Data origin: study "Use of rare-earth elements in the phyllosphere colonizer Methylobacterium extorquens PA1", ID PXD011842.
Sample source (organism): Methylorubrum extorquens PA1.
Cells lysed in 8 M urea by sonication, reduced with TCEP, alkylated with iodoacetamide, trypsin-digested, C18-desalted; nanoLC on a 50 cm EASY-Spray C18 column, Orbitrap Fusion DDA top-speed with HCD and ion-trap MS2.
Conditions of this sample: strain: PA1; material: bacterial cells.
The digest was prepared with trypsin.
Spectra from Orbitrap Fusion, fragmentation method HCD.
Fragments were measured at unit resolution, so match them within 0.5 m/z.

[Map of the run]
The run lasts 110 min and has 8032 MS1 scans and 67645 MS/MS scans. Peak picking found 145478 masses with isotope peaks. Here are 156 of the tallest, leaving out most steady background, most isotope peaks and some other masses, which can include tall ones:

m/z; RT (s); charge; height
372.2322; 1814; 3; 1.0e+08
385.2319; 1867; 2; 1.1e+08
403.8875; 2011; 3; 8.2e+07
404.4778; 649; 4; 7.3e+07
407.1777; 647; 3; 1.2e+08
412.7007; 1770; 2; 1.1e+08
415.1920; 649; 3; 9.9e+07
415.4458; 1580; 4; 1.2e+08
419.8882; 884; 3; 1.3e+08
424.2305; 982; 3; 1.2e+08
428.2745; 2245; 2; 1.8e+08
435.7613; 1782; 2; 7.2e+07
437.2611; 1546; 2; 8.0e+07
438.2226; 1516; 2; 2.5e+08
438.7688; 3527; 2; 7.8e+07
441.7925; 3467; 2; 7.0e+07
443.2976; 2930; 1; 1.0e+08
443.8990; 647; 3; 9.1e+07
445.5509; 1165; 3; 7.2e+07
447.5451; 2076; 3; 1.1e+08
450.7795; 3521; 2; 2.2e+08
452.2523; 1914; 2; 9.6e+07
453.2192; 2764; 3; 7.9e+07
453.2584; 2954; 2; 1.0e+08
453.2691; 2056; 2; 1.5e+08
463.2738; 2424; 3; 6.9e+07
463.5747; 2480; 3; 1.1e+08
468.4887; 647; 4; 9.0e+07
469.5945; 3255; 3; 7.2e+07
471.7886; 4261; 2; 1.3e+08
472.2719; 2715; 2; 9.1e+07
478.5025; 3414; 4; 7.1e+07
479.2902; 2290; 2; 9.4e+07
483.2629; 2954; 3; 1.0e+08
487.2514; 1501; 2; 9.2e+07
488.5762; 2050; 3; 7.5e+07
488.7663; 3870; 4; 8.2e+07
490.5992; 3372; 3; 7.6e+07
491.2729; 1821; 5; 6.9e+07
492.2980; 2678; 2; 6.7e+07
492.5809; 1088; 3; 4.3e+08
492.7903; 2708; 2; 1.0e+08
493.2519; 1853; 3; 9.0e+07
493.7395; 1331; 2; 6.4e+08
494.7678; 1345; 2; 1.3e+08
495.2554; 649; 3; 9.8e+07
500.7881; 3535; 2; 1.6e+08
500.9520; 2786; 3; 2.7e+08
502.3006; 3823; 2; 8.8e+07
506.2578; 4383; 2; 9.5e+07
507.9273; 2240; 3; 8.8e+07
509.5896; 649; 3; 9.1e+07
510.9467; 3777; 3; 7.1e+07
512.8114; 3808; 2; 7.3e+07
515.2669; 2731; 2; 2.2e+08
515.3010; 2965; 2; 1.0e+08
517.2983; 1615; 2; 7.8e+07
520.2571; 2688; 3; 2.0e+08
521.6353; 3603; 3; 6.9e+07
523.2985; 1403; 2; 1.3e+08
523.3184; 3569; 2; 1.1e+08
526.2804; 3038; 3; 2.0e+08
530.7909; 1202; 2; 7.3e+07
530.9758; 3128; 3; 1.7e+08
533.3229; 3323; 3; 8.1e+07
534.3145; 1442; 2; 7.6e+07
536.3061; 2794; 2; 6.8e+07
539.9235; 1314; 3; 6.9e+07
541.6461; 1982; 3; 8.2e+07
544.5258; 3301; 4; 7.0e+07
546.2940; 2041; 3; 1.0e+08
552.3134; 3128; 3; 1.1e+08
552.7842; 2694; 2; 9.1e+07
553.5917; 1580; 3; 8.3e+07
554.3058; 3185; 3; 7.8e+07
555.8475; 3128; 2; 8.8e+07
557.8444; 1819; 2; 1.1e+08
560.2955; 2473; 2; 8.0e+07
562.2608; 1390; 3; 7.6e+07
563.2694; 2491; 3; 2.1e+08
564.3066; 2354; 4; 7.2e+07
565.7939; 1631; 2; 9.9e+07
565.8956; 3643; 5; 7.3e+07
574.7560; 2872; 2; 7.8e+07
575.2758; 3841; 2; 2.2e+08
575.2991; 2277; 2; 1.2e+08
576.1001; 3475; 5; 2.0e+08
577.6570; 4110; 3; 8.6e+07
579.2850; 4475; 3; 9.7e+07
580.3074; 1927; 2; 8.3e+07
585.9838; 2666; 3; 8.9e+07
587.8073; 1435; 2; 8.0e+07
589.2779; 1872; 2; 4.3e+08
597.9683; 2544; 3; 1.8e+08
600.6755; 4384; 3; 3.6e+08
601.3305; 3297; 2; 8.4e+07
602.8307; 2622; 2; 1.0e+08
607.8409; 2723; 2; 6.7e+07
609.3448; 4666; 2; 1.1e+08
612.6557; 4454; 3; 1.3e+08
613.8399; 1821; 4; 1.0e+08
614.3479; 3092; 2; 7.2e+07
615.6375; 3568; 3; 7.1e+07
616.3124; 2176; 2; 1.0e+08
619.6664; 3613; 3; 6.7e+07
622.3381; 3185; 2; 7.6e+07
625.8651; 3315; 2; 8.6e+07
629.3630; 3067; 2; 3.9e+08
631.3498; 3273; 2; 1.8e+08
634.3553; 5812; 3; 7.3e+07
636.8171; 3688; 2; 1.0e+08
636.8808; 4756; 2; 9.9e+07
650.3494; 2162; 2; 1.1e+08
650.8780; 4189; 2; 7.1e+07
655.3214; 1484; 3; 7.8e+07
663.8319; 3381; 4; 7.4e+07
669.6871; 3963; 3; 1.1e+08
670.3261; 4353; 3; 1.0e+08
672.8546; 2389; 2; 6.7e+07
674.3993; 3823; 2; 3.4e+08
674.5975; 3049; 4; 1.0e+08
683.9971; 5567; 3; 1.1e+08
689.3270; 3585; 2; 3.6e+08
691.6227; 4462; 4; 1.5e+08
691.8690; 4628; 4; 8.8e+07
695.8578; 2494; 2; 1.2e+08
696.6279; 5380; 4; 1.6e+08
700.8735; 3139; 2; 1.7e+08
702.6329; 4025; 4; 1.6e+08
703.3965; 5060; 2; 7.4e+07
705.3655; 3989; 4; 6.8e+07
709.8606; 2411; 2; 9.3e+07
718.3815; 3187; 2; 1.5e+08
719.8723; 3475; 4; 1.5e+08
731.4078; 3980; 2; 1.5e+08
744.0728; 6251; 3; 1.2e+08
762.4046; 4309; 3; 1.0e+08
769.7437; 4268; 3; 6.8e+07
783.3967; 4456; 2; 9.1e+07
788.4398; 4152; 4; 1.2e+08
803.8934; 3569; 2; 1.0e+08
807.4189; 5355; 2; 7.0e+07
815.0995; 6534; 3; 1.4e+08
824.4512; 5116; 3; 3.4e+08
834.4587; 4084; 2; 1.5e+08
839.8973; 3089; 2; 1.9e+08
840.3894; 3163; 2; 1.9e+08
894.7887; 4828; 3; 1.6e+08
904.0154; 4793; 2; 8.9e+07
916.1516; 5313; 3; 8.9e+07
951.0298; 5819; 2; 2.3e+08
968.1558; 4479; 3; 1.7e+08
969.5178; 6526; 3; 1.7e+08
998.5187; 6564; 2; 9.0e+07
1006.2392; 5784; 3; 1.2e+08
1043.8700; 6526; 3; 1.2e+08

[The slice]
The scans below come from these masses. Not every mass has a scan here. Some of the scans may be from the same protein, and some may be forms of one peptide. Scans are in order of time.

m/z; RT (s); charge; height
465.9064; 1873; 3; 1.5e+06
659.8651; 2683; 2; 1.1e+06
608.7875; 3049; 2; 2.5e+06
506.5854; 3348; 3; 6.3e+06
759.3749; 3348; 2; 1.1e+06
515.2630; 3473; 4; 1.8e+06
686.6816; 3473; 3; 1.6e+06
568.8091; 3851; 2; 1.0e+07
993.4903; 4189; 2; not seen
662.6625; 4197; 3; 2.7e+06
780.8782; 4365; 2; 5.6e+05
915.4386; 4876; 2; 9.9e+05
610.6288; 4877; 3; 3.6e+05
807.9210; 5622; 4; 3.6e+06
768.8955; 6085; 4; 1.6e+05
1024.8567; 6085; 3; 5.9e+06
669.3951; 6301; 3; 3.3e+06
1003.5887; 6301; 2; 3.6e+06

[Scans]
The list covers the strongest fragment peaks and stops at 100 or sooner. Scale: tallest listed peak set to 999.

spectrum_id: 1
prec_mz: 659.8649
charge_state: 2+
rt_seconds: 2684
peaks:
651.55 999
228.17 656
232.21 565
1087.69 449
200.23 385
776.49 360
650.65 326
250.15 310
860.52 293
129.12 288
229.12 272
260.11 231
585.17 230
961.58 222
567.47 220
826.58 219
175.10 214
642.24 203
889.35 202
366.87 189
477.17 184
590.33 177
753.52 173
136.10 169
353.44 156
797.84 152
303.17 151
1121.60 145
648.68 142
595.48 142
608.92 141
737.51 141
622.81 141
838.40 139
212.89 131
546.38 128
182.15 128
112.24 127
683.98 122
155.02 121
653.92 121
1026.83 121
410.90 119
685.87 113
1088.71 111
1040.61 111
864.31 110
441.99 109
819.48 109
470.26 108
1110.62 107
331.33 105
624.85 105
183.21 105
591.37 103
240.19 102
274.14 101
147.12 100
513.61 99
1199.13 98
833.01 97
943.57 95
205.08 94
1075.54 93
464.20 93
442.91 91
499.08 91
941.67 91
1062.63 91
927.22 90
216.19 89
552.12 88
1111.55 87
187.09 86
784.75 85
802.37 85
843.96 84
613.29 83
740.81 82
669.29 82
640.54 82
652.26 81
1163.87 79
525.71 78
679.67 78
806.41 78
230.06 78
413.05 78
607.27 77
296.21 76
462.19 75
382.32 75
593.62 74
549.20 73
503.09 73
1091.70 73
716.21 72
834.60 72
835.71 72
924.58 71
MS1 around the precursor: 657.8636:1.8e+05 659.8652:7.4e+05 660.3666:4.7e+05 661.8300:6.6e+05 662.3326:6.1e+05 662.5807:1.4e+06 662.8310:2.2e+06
Top hit: NIITGFGRVEGR (fairly high, 90%)
From: Propionyl-CoA carboxylase beta chain (BK022_03445, A0A1S1P9U8, Methylorubrum extorquens)
Fragment assignments: 175.10 y1, 200.23 a2, 228.17 b2, 232.21 y2, 410.90 y7²⁺, 546.38 y10²⁺, 650.65 p-H2O²⁺, 860.52 y8-NH3, 1087.69 b10, 1088.71 b10 iso1, 1091.70 y10

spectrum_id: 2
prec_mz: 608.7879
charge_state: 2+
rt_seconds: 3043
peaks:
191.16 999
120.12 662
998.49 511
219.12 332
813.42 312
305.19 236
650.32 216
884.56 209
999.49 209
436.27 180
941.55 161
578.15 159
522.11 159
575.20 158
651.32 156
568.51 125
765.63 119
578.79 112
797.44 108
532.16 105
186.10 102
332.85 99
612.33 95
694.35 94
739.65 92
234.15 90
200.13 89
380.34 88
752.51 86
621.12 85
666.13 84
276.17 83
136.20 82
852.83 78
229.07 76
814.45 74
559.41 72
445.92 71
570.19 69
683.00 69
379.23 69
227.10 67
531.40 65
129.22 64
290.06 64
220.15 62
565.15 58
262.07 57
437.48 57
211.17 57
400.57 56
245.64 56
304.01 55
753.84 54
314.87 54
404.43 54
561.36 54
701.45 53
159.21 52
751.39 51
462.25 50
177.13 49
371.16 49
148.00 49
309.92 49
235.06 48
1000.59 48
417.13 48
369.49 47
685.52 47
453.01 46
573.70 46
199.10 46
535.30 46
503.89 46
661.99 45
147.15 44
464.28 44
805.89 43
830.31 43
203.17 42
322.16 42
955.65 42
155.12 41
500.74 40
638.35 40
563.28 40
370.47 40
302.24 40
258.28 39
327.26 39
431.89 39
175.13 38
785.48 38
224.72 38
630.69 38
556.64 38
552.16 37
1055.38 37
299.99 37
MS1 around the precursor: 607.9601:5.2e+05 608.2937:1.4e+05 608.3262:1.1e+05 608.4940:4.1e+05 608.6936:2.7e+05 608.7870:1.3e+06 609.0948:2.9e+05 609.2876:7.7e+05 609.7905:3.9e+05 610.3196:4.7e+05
Top hit: AFGGAYDVMASK (high, 99%)
From: Propionyl-CoA carboxylase beta chain (BK022_03445, A0A1S1P9U8, Methylorubrum extorquens)
Fragment assignments: 120.12 imm(F), 136.20 imm(Y), 147.15 y1, 191.16 a2, 219.12 b2, 234.15 y2, 276.17 b3, 305.19 y3, 436.27 y4, 535.30 y5, 650.32 y6, 813.42 y7, 814.45 y7 iso1, 884.56 y8, 941.55 y9, 998.49 y10, 999.49 y10 iso1

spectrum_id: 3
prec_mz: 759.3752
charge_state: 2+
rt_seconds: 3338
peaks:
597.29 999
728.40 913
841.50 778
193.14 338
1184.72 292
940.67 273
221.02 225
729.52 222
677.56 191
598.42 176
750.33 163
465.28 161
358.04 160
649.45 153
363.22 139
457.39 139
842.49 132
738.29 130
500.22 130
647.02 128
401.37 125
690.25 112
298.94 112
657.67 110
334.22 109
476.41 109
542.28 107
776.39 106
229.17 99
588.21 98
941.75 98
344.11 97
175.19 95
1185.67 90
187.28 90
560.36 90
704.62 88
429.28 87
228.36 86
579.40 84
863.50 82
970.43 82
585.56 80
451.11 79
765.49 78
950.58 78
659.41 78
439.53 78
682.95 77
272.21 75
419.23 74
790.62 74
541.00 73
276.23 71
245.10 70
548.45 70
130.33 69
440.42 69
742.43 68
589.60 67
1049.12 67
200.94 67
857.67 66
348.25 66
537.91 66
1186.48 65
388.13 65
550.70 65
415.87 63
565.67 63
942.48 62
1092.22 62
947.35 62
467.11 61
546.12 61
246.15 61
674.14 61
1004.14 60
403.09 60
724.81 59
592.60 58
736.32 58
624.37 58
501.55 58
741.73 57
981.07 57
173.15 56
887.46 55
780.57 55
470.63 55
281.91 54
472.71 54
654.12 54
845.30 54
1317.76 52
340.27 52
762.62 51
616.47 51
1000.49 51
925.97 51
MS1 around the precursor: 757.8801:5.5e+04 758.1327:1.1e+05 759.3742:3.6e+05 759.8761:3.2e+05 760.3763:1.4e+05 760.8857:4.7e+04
Top hit: GYIDEVIMPHSTR (high, 99%)
From: Propionyl-CoA carboxylase beta chain (BK022_03445, A0A1S1P9U8, Methylorubrum extorquens)
Fragment assignments: 175.19 y1, 193.14 a2, 221.02 b2, 276.23 y2, 334.22 b3, 363.22 y3, 500.22 y4, 560.36 b5-H2O, 579.40 y5-H2O, 597.29 y5, 598.42 y5 iso1, 649.45 y11²⁺ or a6, 659.41 b6-H2O, 677.56 b6, 728.40 y6, 729.52 y6 iso1, 750.33 p-H2O²⁺, 790.62 b7, 841.50 y7, 842.49 y7 iso1, 940.67 y8, 941.75 y8 iso1, 1000.49 b9-H2O, 1184.72 y10, 1185.67 y10 iso1

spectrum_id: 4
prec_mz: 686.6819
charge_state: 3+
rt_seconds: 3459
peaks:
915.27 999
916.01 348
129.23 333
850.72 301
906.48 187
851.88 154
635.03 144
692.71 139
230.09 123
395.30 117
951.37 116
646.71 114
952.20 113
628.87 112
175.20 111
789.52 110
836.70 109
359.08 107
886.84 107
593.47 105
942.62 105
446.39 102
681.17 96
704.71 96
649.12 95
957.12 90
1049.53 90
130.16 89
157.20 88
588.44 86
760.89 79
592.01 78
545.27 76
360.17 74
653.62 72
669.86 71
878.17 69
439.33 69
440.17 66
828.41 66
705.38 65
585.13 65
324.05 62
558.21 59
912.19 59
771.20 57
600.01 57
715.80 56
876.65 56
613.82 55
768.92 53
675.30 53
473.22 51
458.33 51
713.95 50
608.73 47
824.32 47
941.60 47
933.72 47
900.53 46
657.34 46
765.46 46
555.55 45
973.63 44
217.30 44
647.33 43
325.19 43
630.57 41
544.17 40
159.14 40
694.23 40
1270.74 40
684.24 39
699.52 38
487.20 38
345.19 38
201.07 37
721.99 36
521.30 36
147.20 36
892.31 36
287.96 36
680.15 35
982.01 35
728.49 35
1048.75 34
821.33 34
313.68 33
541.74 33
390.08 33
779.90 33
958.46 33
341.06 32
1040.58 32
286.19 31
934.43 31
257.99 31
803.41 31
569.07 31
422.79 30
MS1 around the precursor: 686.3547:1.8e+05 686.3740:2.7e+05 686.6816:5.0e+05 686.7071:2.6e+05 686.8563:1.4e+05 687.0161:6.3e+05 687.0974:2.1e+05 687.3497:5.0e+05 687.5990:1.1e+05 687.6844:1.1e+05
Top hit: TKEYEDRFLSPFVAAER (high, 99%)
From: Propionyl-CoA carboxylase beta chain (BK022_03445, A0A1S1P9U8, Methylorubrum extorquens)
Fragment assignments: 157.20 y1-H2O, 175.20 y1, 230.09 b2, 286.19 y2-H2O, 359.08 b3, 395.30 y7²⁺ or b9³⁺, 446.39 y4, 545.27 y5, 569.07 y10²⁺, 592.01 b9²⁺, 628.87 b16³⁺, 646.71 y11²⁺, 681.17 p-H2O³⁺, 704.71 y12²⁺, 789.52 y7, 850.72 y14²⁺, 876.65 y8, 878.17 b15²⁺, 915.27 y15²⁺, 942.62 b16²⁺

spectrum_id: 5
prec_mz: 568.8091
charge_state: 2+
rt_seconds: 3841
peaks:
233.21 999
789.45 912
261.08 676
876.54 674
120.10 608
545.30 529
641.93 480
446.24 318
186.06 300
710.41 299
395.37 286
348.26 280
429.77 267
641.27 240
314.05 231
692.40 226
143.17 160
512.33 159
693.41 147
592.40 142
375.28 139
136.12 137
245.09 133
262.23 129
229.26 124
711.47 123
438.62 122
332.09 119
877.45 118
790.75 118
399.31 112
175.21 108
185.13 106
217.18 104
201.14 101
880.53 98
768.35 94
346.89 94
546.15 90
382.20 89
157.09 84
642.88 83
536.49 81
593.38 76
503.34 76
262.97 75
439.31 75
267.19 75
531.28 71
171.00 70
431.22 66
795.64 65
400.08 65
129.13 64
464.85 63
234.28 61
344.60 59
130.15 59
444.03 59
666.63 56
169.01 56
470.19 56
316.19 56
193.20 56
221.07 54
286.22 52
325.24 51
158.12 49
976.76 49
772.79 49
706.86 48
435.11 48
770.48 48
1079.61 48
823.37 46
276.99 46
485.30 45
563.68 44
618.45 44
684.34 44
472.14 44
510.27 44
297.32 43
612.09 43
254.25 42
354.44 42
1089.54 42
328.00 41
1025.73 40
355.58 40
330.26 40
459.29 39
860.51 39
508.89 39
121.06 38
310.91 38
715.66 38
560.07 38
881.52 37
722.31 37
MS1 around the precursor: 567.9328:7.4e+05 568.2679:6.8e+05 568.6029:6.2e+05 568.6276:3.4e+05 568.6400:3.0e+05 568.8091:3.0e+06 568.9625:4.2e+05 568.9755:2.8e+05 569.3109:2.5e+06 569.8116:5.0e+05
Against scan 4, this peptide measures about 921.42 Da lighter. Shared peaks include scan 4's y1, y4, y5, y7 and y8.
Top hit: FLSPFVAAER (high, 99%)
From: Propionyl-CoA carboxylase beta chain (BK022_03445, A0A1S1P9U8, Methylorubrum extorquens)
Fragment assignments: 157.09 y1-H2O, 175.21 y1, 233.21 a2, 261.08 b2, 286.22 y2-H2O, 330.26 b3-H2O, 346.89 y6²⁺, 348.26 b3, 375.28 y3, 395.37 y7²⁺, 429.77 y8-H2O²⁺, 446.24 y4, 545.30 y5, 546.15 y5 iso1, 592.40 b5, 692.40 y6, 789.45 y7, 876.54 y8, 877.45 y8 iso1

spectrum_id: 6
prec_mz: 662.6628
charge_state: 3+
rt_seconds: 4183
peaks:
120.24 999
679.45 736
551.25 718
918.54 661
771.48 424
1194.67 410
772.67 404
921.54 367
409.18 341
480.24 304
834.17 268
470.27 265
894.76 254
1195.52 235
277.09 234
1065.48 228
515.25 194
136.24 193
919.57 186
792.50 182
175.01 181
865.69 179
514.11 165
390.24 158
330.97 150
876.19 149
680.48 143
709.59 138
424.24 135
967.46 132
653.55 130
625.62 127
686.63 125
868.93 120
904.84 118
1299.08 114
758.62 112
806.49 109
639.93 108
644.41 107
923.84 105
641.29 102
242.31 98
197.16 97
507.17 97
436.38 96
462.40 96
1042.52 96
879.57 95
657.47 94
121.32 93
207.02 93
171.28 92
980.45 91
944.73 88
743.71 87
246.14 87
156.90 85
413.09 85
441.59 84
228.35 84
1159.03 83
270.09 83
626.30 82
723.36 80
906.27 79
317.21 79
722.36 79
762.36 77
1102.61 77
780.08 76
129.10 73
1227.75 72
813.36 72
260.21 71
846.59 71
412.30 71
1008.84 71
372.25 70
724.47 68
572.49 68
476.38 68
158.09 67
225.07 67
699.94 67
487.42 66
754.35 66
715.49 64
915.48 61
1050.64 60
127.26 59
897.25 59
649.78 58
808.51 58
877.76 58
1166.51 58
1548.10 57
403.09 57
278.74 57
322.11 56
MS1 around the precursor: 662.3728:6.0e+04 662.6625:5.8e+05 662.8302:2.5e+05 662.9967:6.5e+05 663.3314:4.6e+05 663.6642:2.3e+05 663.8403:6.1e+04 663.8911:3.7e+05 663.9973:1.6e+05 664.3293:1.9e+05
Top hit: RVVDEGDFFEIQAAYAR (high, 99%)
From: Propionyl-CoA carboxylase beta chain (BK022_03445, A0A1S1P9U8, Methylorubrum extorquens)
Fragment assignments: 120.24 imm(F), 129.10 a1, 136.24 imm(Y), 175.01 y1, 228.35 a2 or y2-H2O, 246.14 y2, 409.18 y3, 470.27 b4, 480.24 y4, 551.25 y5, 679.45 y6, 680.48 y6 iso1, 709.59 b12-H2O²⁺, 771.48 b7, 792.50 y7, 915.48 y16²⁺, 918.54 b8, 919.57 b8 iso1, 921.54 y8, 1050.64 y9-H2O, 1065.48 b9, 1194.67 b10, 1195.52 b10 iso1

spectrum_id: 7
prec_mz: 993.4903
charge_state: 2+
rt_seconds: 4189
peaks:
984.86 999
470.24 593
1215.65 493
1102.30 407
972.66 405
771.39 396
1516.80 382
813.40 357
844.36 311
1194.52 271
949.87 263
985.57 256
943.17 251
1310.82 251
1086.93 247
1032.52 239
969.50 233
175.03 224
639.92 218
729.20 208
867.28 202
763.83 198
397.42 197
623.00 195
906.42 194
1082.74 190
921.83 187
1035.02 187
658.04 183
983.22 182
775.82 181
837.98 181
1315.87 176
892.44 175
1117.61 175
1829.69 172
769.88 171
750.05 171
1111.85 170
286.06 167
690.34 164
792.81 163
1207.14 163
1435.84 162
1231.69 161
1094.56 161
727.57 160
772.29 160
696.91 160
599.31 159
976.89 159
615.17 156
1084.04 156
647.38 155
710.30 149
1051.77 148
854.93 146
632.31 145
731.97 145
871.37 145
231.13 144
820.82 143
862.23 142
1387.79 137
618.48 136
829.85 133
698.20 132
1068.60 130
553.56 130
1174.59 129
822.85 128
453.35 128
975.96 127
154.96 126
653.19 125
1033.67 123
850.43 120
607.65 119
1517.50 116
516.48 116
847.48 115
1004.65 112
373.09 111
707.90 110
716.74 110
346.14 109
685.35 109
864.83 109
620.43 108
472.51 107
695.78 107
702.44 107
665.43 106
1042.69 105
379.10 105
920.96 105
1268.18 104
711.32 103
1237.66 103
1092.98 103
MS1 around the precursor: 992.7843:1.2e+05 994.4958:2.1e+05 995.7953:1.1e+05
Same neutral mass as scan 6, at another charge and at about the same time. Shared peaks include scan 6's b4, b7, b10 and y1.
Top hit: RVVDEGDFFEIQAAYAR (high, 99%)
From: Propionyl-CoA carboxylase beta chain (BK022_03445, A0A1S1P9U8, Methylorubrum extorquens)
Fragment assignments: 175.03 y1, 470.24 b4, 599.31 b5, 771.39 b7, 772.29 b7 iso1, 906.42 b16²⁺ or y16-H2O²⁺, 984.86 p-H2O²⁺, 1068.60 y9, 1194.52 b10, 1215.65 y10, 1387.79 y12, 1435.84 b12, 1516.80 y13

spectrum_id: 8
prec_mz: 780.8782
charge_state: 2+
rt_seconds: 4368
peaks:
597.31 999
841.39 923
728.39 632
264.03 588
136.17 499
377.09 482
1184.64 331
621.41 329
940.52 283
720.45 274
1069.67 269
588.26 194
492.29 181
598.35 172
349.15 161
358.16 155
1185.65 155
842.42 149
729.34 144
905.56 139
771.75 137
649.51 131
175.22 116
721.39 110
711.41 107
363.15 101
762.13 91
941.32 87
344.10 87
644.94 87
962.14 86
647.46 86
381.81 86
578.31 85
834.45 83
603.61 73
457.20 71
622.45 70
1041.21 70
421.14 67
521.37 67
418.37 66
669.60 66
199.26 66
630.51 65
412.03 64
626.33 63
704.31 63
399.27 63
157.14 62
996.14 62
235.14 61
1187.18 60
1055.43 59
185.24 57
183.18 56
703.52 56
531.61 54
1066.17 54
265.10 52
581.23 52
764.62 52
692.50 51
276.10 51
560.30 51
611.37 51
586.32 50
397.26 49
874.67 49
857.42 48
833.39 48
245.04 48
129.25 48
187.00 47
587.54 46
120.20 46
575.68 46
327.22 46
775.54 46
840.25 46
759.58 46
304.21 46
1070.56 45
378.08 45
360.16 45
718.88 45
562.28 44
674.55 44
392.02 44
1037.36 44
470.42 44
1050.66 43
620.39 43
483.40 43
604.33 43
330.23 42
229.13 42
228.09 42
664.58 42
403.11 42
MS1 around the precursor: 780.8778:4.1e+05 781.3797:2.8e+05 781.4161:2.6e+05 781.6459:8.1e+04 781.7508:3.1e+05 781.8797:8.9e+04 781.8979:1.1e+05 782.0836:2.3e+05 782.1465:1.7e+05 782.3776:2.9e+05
Relative to scan 3, the neutral mass is about 43.01 Da heavier. The peaks in common include that scan's y1, y2, y3, y5, y6, y7, y8 and y10. Moved by the same mass: that scan's b2 to 264.03, b3 to 377.09, b6 to 720.45, b7 to 833.39.
Top hit: (carb)-GYIDEVIMPHSTR (medium, 80%)
From: Propionyl-CoA carboxylase beta chain (BK022_03445, A0A1S1P9U8, Methylorubrum extorquens), if the peptide is right
Fragment assignments: 136.17 imm(Y), 157.14 y1-H2O, 175.22 y1, 264.03 b2, 276.10 y2, 349.15 a3, 363.15 y3, 377.09 b3, 378.08 b3 iso1, 492.29 b4, 597.31 y5, 598.35 y5 iso1, 621.41 b5, 622.45 b5 iso1, 649.51 y11²⁺, 711.41 y6-NH3, 720.45 b6, 721.39 b6 iso1, 728.39 y6, 729.34 y6 iso1, 771.75 p-H2O²⁺, 833.39 b7, 841.39 y7, 842.42 y7 iso1, 940.52 y8, 1069.67 y9, 1070.56 y9 iso1, 1184.64 y10, 1185.65 y10 iso1

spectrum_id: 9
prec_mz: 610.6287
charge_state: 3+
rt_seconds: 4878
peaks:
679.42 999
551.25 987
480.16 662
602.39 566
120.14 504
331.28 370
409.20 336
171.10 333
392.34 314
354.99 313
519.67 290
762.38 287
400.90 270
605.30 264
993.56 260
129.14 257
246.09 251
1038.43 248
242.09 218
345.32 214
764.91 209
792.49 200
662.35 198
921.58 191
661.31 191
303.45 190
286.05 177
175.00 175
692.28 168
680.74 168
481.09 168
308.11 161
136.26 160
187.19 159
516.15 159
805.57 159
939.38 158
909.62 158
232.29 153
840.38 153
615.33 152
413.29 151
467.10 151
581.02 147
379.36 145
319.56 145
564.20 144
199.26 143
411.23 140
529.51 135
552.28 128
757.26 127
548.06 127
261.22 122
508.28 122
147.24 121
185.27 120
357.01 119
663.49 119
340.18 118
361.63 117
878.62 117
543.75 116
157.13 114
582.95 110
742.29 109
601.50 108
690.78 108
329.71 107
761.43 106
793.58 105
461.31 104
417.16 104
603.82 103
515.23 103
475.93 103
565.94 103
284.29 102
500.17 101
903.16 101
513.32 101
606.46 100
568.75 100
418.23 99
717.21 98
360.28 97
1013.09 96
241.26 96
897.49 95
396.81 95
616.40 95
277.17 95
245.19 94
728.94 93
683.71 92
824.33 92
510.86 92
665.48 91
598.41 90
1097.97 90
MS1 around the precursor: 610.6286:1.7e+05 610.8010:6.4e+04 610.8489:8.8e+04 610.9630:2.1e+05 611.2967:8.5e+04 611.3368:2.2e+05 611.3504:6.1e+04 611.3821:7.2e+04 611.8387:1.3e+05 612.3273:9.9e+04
Compared with scan 7, the neutral mass is about 156.10 Da lighter. Recurring here: that scan's y1. Moved by the same mass: that scan's b7 to 615.33 (b6 here), b10 to 1038.43 (b9 here).
Top hit: VVDEGDFFEIQAAYAR (high, 99%)
From: Propionyl-CoA carboxylase beta chain (BK022_03445, A0A1S1P9U8, Methylorubrum extorquens)
Fragment assignments: 120.14 imm(F), 136.26 imm(Y), 171.10 a2, 175.00 y1, 199.26 b2, 246.09 y2, 409.20 y3, 461.31 y8²⁺, 480.16 y4, 481.09 y4 iso1, 500.17 b5, 519.67 b9²⁺, 551.25 y5, 552.28 y5 iso1, 615.33 b6, 679.42 y6, 762.38 b7, 792.49 y7, 793.58 y7 iso1, 921.58 y8, 1038.43 b9

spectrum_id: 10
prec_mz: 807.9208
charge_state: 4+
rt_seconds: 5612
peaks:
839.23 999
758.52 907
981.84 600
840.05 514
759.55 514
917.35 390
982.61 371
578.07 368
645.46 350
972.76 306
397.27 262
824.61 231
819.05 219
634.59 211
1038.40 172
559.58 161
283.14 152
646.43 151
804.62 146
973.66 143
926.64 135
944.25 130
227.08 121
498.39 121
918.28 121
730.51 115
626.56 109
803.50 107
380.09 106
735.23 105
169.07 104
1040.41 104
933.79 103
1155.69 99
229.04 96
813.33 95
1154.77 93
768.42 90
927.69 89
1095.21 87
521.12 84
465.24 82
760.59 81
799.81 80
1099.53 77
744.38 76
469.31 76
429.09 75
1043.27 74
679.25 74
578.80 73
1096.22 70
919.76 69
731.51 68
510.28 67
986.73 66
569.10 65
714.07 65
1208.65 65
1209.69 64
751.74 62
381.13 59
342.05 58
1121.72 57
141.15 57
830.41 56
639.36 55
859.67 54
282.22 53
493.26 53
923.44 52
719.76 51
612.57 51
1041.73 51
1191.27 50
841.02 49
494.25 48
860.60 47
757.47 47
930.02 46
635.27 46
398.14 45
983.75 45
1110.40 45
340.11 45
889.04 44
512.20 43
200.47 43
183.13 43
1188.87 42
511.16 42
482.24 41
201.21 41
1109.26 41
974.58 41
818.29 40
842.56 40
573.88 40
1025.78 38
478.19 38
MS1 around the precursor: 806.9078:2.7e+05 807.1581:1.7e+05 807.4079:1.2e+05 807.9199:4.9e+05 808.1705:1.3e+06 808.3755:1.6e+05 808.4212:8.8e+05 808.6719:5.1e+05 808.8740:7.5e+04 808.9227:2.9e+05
Top hit: RLLDFLPANNIEGVPEIESFDDVNRLDK (high, 99%)
From: Propionyl-CoA carboxylase beta chain (BK022_03445, A0A1S1P9U8, Methylorubrum extorquens)
Fragment assignments: 380.09 b6²⁺, 498.39 b4, 521.12 b9²⁺, 578.07 b10²⁺, 634.59 b11²⁺, 645.46 y5 or b5, 730.51 a6 or y19³⁺, 758.52 b6, 759.55 b6 iso1, 803.50 p-H2O⁴⁺, 824.61 y22³⁺, 839.23 y14²⁺, 859.67 y7, 917.35 y16²⁺, 926.64 b8, 927.69 b8 iso1, 972.76 y17-H2O²⁺, 981.84 y17²⁺, 1038.40 y18²⁺, 1095.21 y19²⁺, 1121.72 y9, 1154.77 b10, 1208.65 y10

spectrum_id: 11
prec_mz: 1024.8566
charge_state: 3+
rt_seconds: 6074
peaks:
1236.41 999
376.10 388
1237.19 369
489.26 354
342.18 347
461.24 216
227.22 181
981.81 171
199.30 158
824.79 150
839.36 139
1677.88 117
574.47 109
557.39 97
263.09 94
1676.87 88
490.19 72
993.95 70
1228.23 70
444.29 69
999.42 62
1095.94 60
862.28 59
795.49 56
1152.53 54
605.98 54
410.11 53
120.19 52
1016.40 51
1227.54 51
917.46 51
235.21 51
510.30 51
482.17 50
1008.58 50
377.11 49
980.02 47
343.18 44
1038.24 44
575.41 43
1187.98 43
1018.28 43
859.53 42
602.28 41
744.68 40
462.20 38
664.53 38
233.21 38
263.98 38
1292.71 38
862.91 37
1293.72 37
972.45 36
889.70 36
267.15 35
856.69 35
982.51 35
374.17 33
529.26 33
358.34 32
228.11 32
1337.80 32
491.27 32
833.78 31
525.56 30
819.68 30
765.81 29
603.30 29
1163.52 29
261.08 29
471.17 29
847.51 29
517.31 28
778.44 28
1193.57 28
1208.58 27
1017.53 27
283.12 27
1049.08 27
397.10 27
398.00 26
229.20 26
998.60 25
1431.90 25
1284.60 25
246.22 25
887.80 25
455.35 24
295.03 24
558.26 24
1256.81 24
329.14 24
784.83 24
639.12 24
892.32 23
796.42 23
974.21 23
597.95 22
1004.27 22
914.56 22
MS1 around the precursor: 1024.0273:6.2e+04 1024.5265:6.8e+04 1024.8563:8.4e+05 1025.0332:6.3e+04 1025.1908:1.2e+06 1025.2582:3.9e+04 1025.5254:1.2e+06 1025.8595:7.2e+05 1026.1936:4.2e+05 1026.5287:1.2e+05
Compared with scan 10, this peptide measures about 156.11 Da lighter. The peaks in common include that scan's y10, y14²⁺, y17²⁺, y18²⁺ and y22³⁺. Shifted by that mass: that scan's b4 to 342.18 (b3 here), b6 to 602.28 (b5 here), b10 to 998.60 (b9 here).
Top hit: LLDFLPANNIEGVPEIESFDDVNRLDK (high, 99%)
From: Propionyl-CoA carboxylase beta chain (BK022_03445, A0A1S1P9U8, Methylorubrum extorquens)
Fragment assignments: 120.19 imm(F), 199.30 a2, 227.22 b2, 342.18 b3, 461.24 a4, 489.26 b4, 490.19 b4 iso1, 574.47 a5, 602.28 b5, 824.79 y22³⁺, 839.36 y14²⁺, 981.81 y17²⁺, 998.60 b9, 1038.24 y18²⁺, 1208.58 y10, 1236.41 y22²⁺, 1292.71 y23²⁺, 1676.87 y14

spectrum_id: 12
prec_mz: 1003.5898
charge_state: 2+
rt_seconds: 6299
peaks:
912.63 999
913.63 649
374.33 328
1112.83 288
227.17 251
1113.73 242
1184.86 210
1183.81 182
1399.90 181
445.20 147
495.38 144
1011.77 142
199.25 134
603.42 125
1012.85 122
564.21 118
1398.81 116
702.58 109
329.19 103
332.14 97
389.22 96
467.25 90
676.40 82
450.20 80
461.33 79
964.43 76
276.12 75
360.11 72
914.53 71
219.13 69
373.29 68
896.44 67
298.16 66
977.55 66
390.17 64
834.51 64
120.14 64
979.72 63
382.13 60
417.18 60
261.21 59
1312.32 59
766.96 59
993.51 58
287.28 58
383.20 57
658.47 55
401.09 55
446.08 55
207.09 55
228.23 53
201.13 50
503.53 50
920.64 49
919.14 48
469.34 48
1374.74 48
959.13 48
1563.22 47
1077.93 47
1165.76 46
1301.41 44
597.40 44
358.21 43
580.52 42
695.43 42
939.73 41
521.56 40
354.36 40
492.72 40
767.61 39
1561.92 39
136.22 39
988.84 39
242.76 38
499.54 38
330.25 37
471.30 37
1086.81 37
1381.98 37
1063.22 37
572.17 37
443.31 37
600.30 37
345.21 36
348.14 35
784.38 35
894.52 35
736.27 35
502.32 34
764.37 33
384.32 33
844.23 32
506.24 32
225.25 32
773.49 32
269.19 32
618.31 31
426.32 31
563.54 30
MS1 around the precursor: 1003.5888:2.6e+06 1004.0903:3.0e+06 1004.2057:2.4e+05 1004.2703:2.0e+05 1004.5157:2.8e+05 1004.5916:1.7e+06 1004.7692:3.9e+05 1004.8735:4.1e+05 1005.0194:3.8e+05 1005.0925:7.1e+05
Top hit: LLFAYSQATVPLVTIITR (high, 99%)
From: Propionyl-CoA carboxylase beta chain (BK022_03445, A0A1S1P9U8, Methylorubrum extorquens)
Fragment assignments: 120.14 imm(F), 136.22 imm(Y), 199.25 a2, 227.17 b2, 276.12 y2, 374.33 b3, 389.22 y3, 445.20 b4, 446.08 b4 iso1, 502.32 y4, 580.52 a5, 603.42 y5, 695.43 b6, 702.58 y6, 894.52 b8, 912.63 y8, 913.63 y8 iso1, 977.55 b9-H2O, 1011.77 y9, 1112.83 y10, 1113.73 y10 iso1, 1165.76 y11-H2O, 1183.81 y11, 1398.81 y13, 1561.92 y14

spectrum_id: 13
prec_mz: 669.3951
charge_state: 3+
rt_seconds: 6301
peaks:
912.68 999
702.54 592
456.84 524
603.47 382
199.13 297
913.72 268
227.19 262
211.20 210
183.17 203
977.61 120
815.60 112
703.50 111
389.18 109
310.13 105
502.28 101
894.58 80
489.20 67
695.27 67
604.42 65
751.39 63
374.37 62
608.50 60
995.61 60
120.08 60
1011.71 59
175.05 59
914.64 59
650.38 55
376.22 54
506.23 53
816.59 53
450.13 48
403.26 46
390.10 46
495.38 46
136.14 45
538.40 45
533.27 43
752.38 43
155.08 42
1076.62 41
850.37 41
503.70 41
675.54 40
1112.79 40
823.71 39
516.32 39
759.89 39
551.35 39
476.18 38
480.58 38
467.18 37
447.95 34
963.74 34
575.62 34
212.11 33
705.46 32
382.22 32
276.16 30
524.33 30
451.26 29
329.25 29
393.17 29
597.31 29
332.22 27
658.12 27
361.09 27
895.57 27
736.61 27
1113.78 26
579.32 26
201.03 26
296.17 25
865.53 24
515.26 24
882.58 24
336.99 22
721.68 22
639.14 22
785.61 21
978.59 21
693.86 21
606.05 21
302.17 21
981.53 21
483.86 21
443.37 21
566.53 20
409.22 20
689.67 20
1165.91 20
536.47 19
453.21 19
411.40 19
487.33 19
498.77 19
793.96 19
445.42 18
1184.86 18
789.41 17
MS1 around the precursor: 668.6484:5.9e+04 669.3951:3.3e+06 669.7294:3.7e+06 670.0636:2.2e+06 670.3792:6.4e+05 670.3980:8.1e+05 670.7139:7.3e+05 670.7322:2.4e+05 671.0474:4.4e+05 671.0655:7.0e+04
The same neutral mass as scan 12, in a different charge state and at about the same time. Recurring here: that scan's y2, y3, y4, y5, y6, y8, y9 and y10.
Top hit: LLFAYSQATVPLVTIITR (high, 99%)
From: Propionyl-CoA carboxylase beta chain (BK022_03445, A0A1S1P9U8, Methylorubrum extorquens)
Fragment assignments: 120.08 imm(F), 136.14 imm(Y), 199.13 a2, 227.19 b2, 276.16 y2, 374.37 b3, 389.18 y3, 445.42 b4, 456.84 y8²⁺, 502.28 y4, 603.47 y5, 604.42 y5 iso1, 608.50 b5, 702.54 y6, 703.50 y6 iso1, 815.60 y7, 816.59 y7 iso1, 894.58 b8, 895.57 b8 iso1, 912.68 y8, 913.72 y8 iso1, 977.61 b9-H2O, 995.61 b9, 1011.71 y9, 1076.62 b10-H2O, 1112.79 y10, 1113.78 y10 iso1

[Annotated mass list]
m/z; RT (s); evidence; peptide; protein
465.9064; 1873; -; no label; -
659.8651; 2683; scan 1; NIITGFGRVEGR; Propionyl-CoA carboxylase beta chain (A0A1S1P9U8)
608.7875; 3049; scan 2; AFGGAYDVMASK; Propionyl-CoA carboxylase beta chain (A0A1S1P9U8)
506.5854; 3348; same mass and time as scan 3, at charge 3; GYIDEVIMPHSTR; Propionyl-CoA carboxylase beta chain (A0A1S1P9U8)
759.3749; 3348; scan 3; GYIDEVIMPHSTR; Propionyl-CoA carboxylase beta chain (A0A1S1P9U8)
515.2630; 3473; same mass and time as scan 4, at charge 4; TKEYEDRFLSPFVAAER; Propionyl-CoA carboxylase beta chain (A0A1S1P9U8)
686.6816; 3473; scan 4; TKEYEDRFLSPFVAAER; Propionyl-CoA carboxylase beta chain (A0A1S1P9U8)
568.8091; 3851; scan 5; FLSPFVAAER; Propionyl-CoA carboxylase beta chain (A0A1S1P9U8)
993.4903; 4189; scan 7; RVVDEGDFFEIQAAYAR; Propionyl-CoA carboxylase beta chain (A0A1S1P9U8)
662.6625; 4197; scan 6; RVVDEGDFFEIQAAYAR; Propionyl-CoA carboxylase beta chain (A0A1S1P9U8)
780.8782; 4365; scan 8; (carb)-GYIDEVIMPHSTR (uncertain); Propionyl-CoA carboxylase beta chain (A0A1S1P9U8), if the peptide is right
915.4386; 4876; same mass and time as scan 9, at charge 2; VVDEGDFFEIQAAYAR; Propionyl-CoA carboxylase beta chain (A0A1S1P9U8)
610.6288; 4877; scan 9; VVDEGDFFEIQAAYAR; Propionyl-CoA carboxylase beta chain (A0A1S1P9U8)
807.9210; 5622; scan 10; RLLDFLPANNIEGVPEIESFDDVNRLDK; Propionyl-CoA carboxylase beta chain (A0A1S1P9U8)
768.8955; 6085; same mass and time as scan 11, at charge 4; LLDFLPANNIEGVPEIESFDDVNRLDK; Propionyl-CoA carboxylase beta chain (A0A1S1P9U8)
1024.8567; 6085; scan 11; LLDFLPANNIEGVPEIESFDDVNRLDK; Propionyl-CoA carboxylase beta chain (A0A1S1P9U8)
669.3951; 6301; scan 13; LLFAYSQATVPLVTIITR; Propionyl-CoA carboxylase beta chain (A0A1S1P9U8)
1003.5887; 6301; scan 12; LLFAYSQATVPLVTIITR; Propionyl-CoA carboxylase beta chain (A0A1S1P9U8)

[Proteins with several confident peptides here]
- Scans 1, 2, 3, 4, 5, 6, 7, 9, 10, 11, 12 and 13: 10 peptides of Propionyl-CoA carboxylase beta chain (BK022_03445, A0A1S1P9U8, Methylorubrum extorquens). These scans cover residues 240-267, 289-317, 382-399, 401-412 and 454-483 of its 510 residues. Scan 8 may belong here too.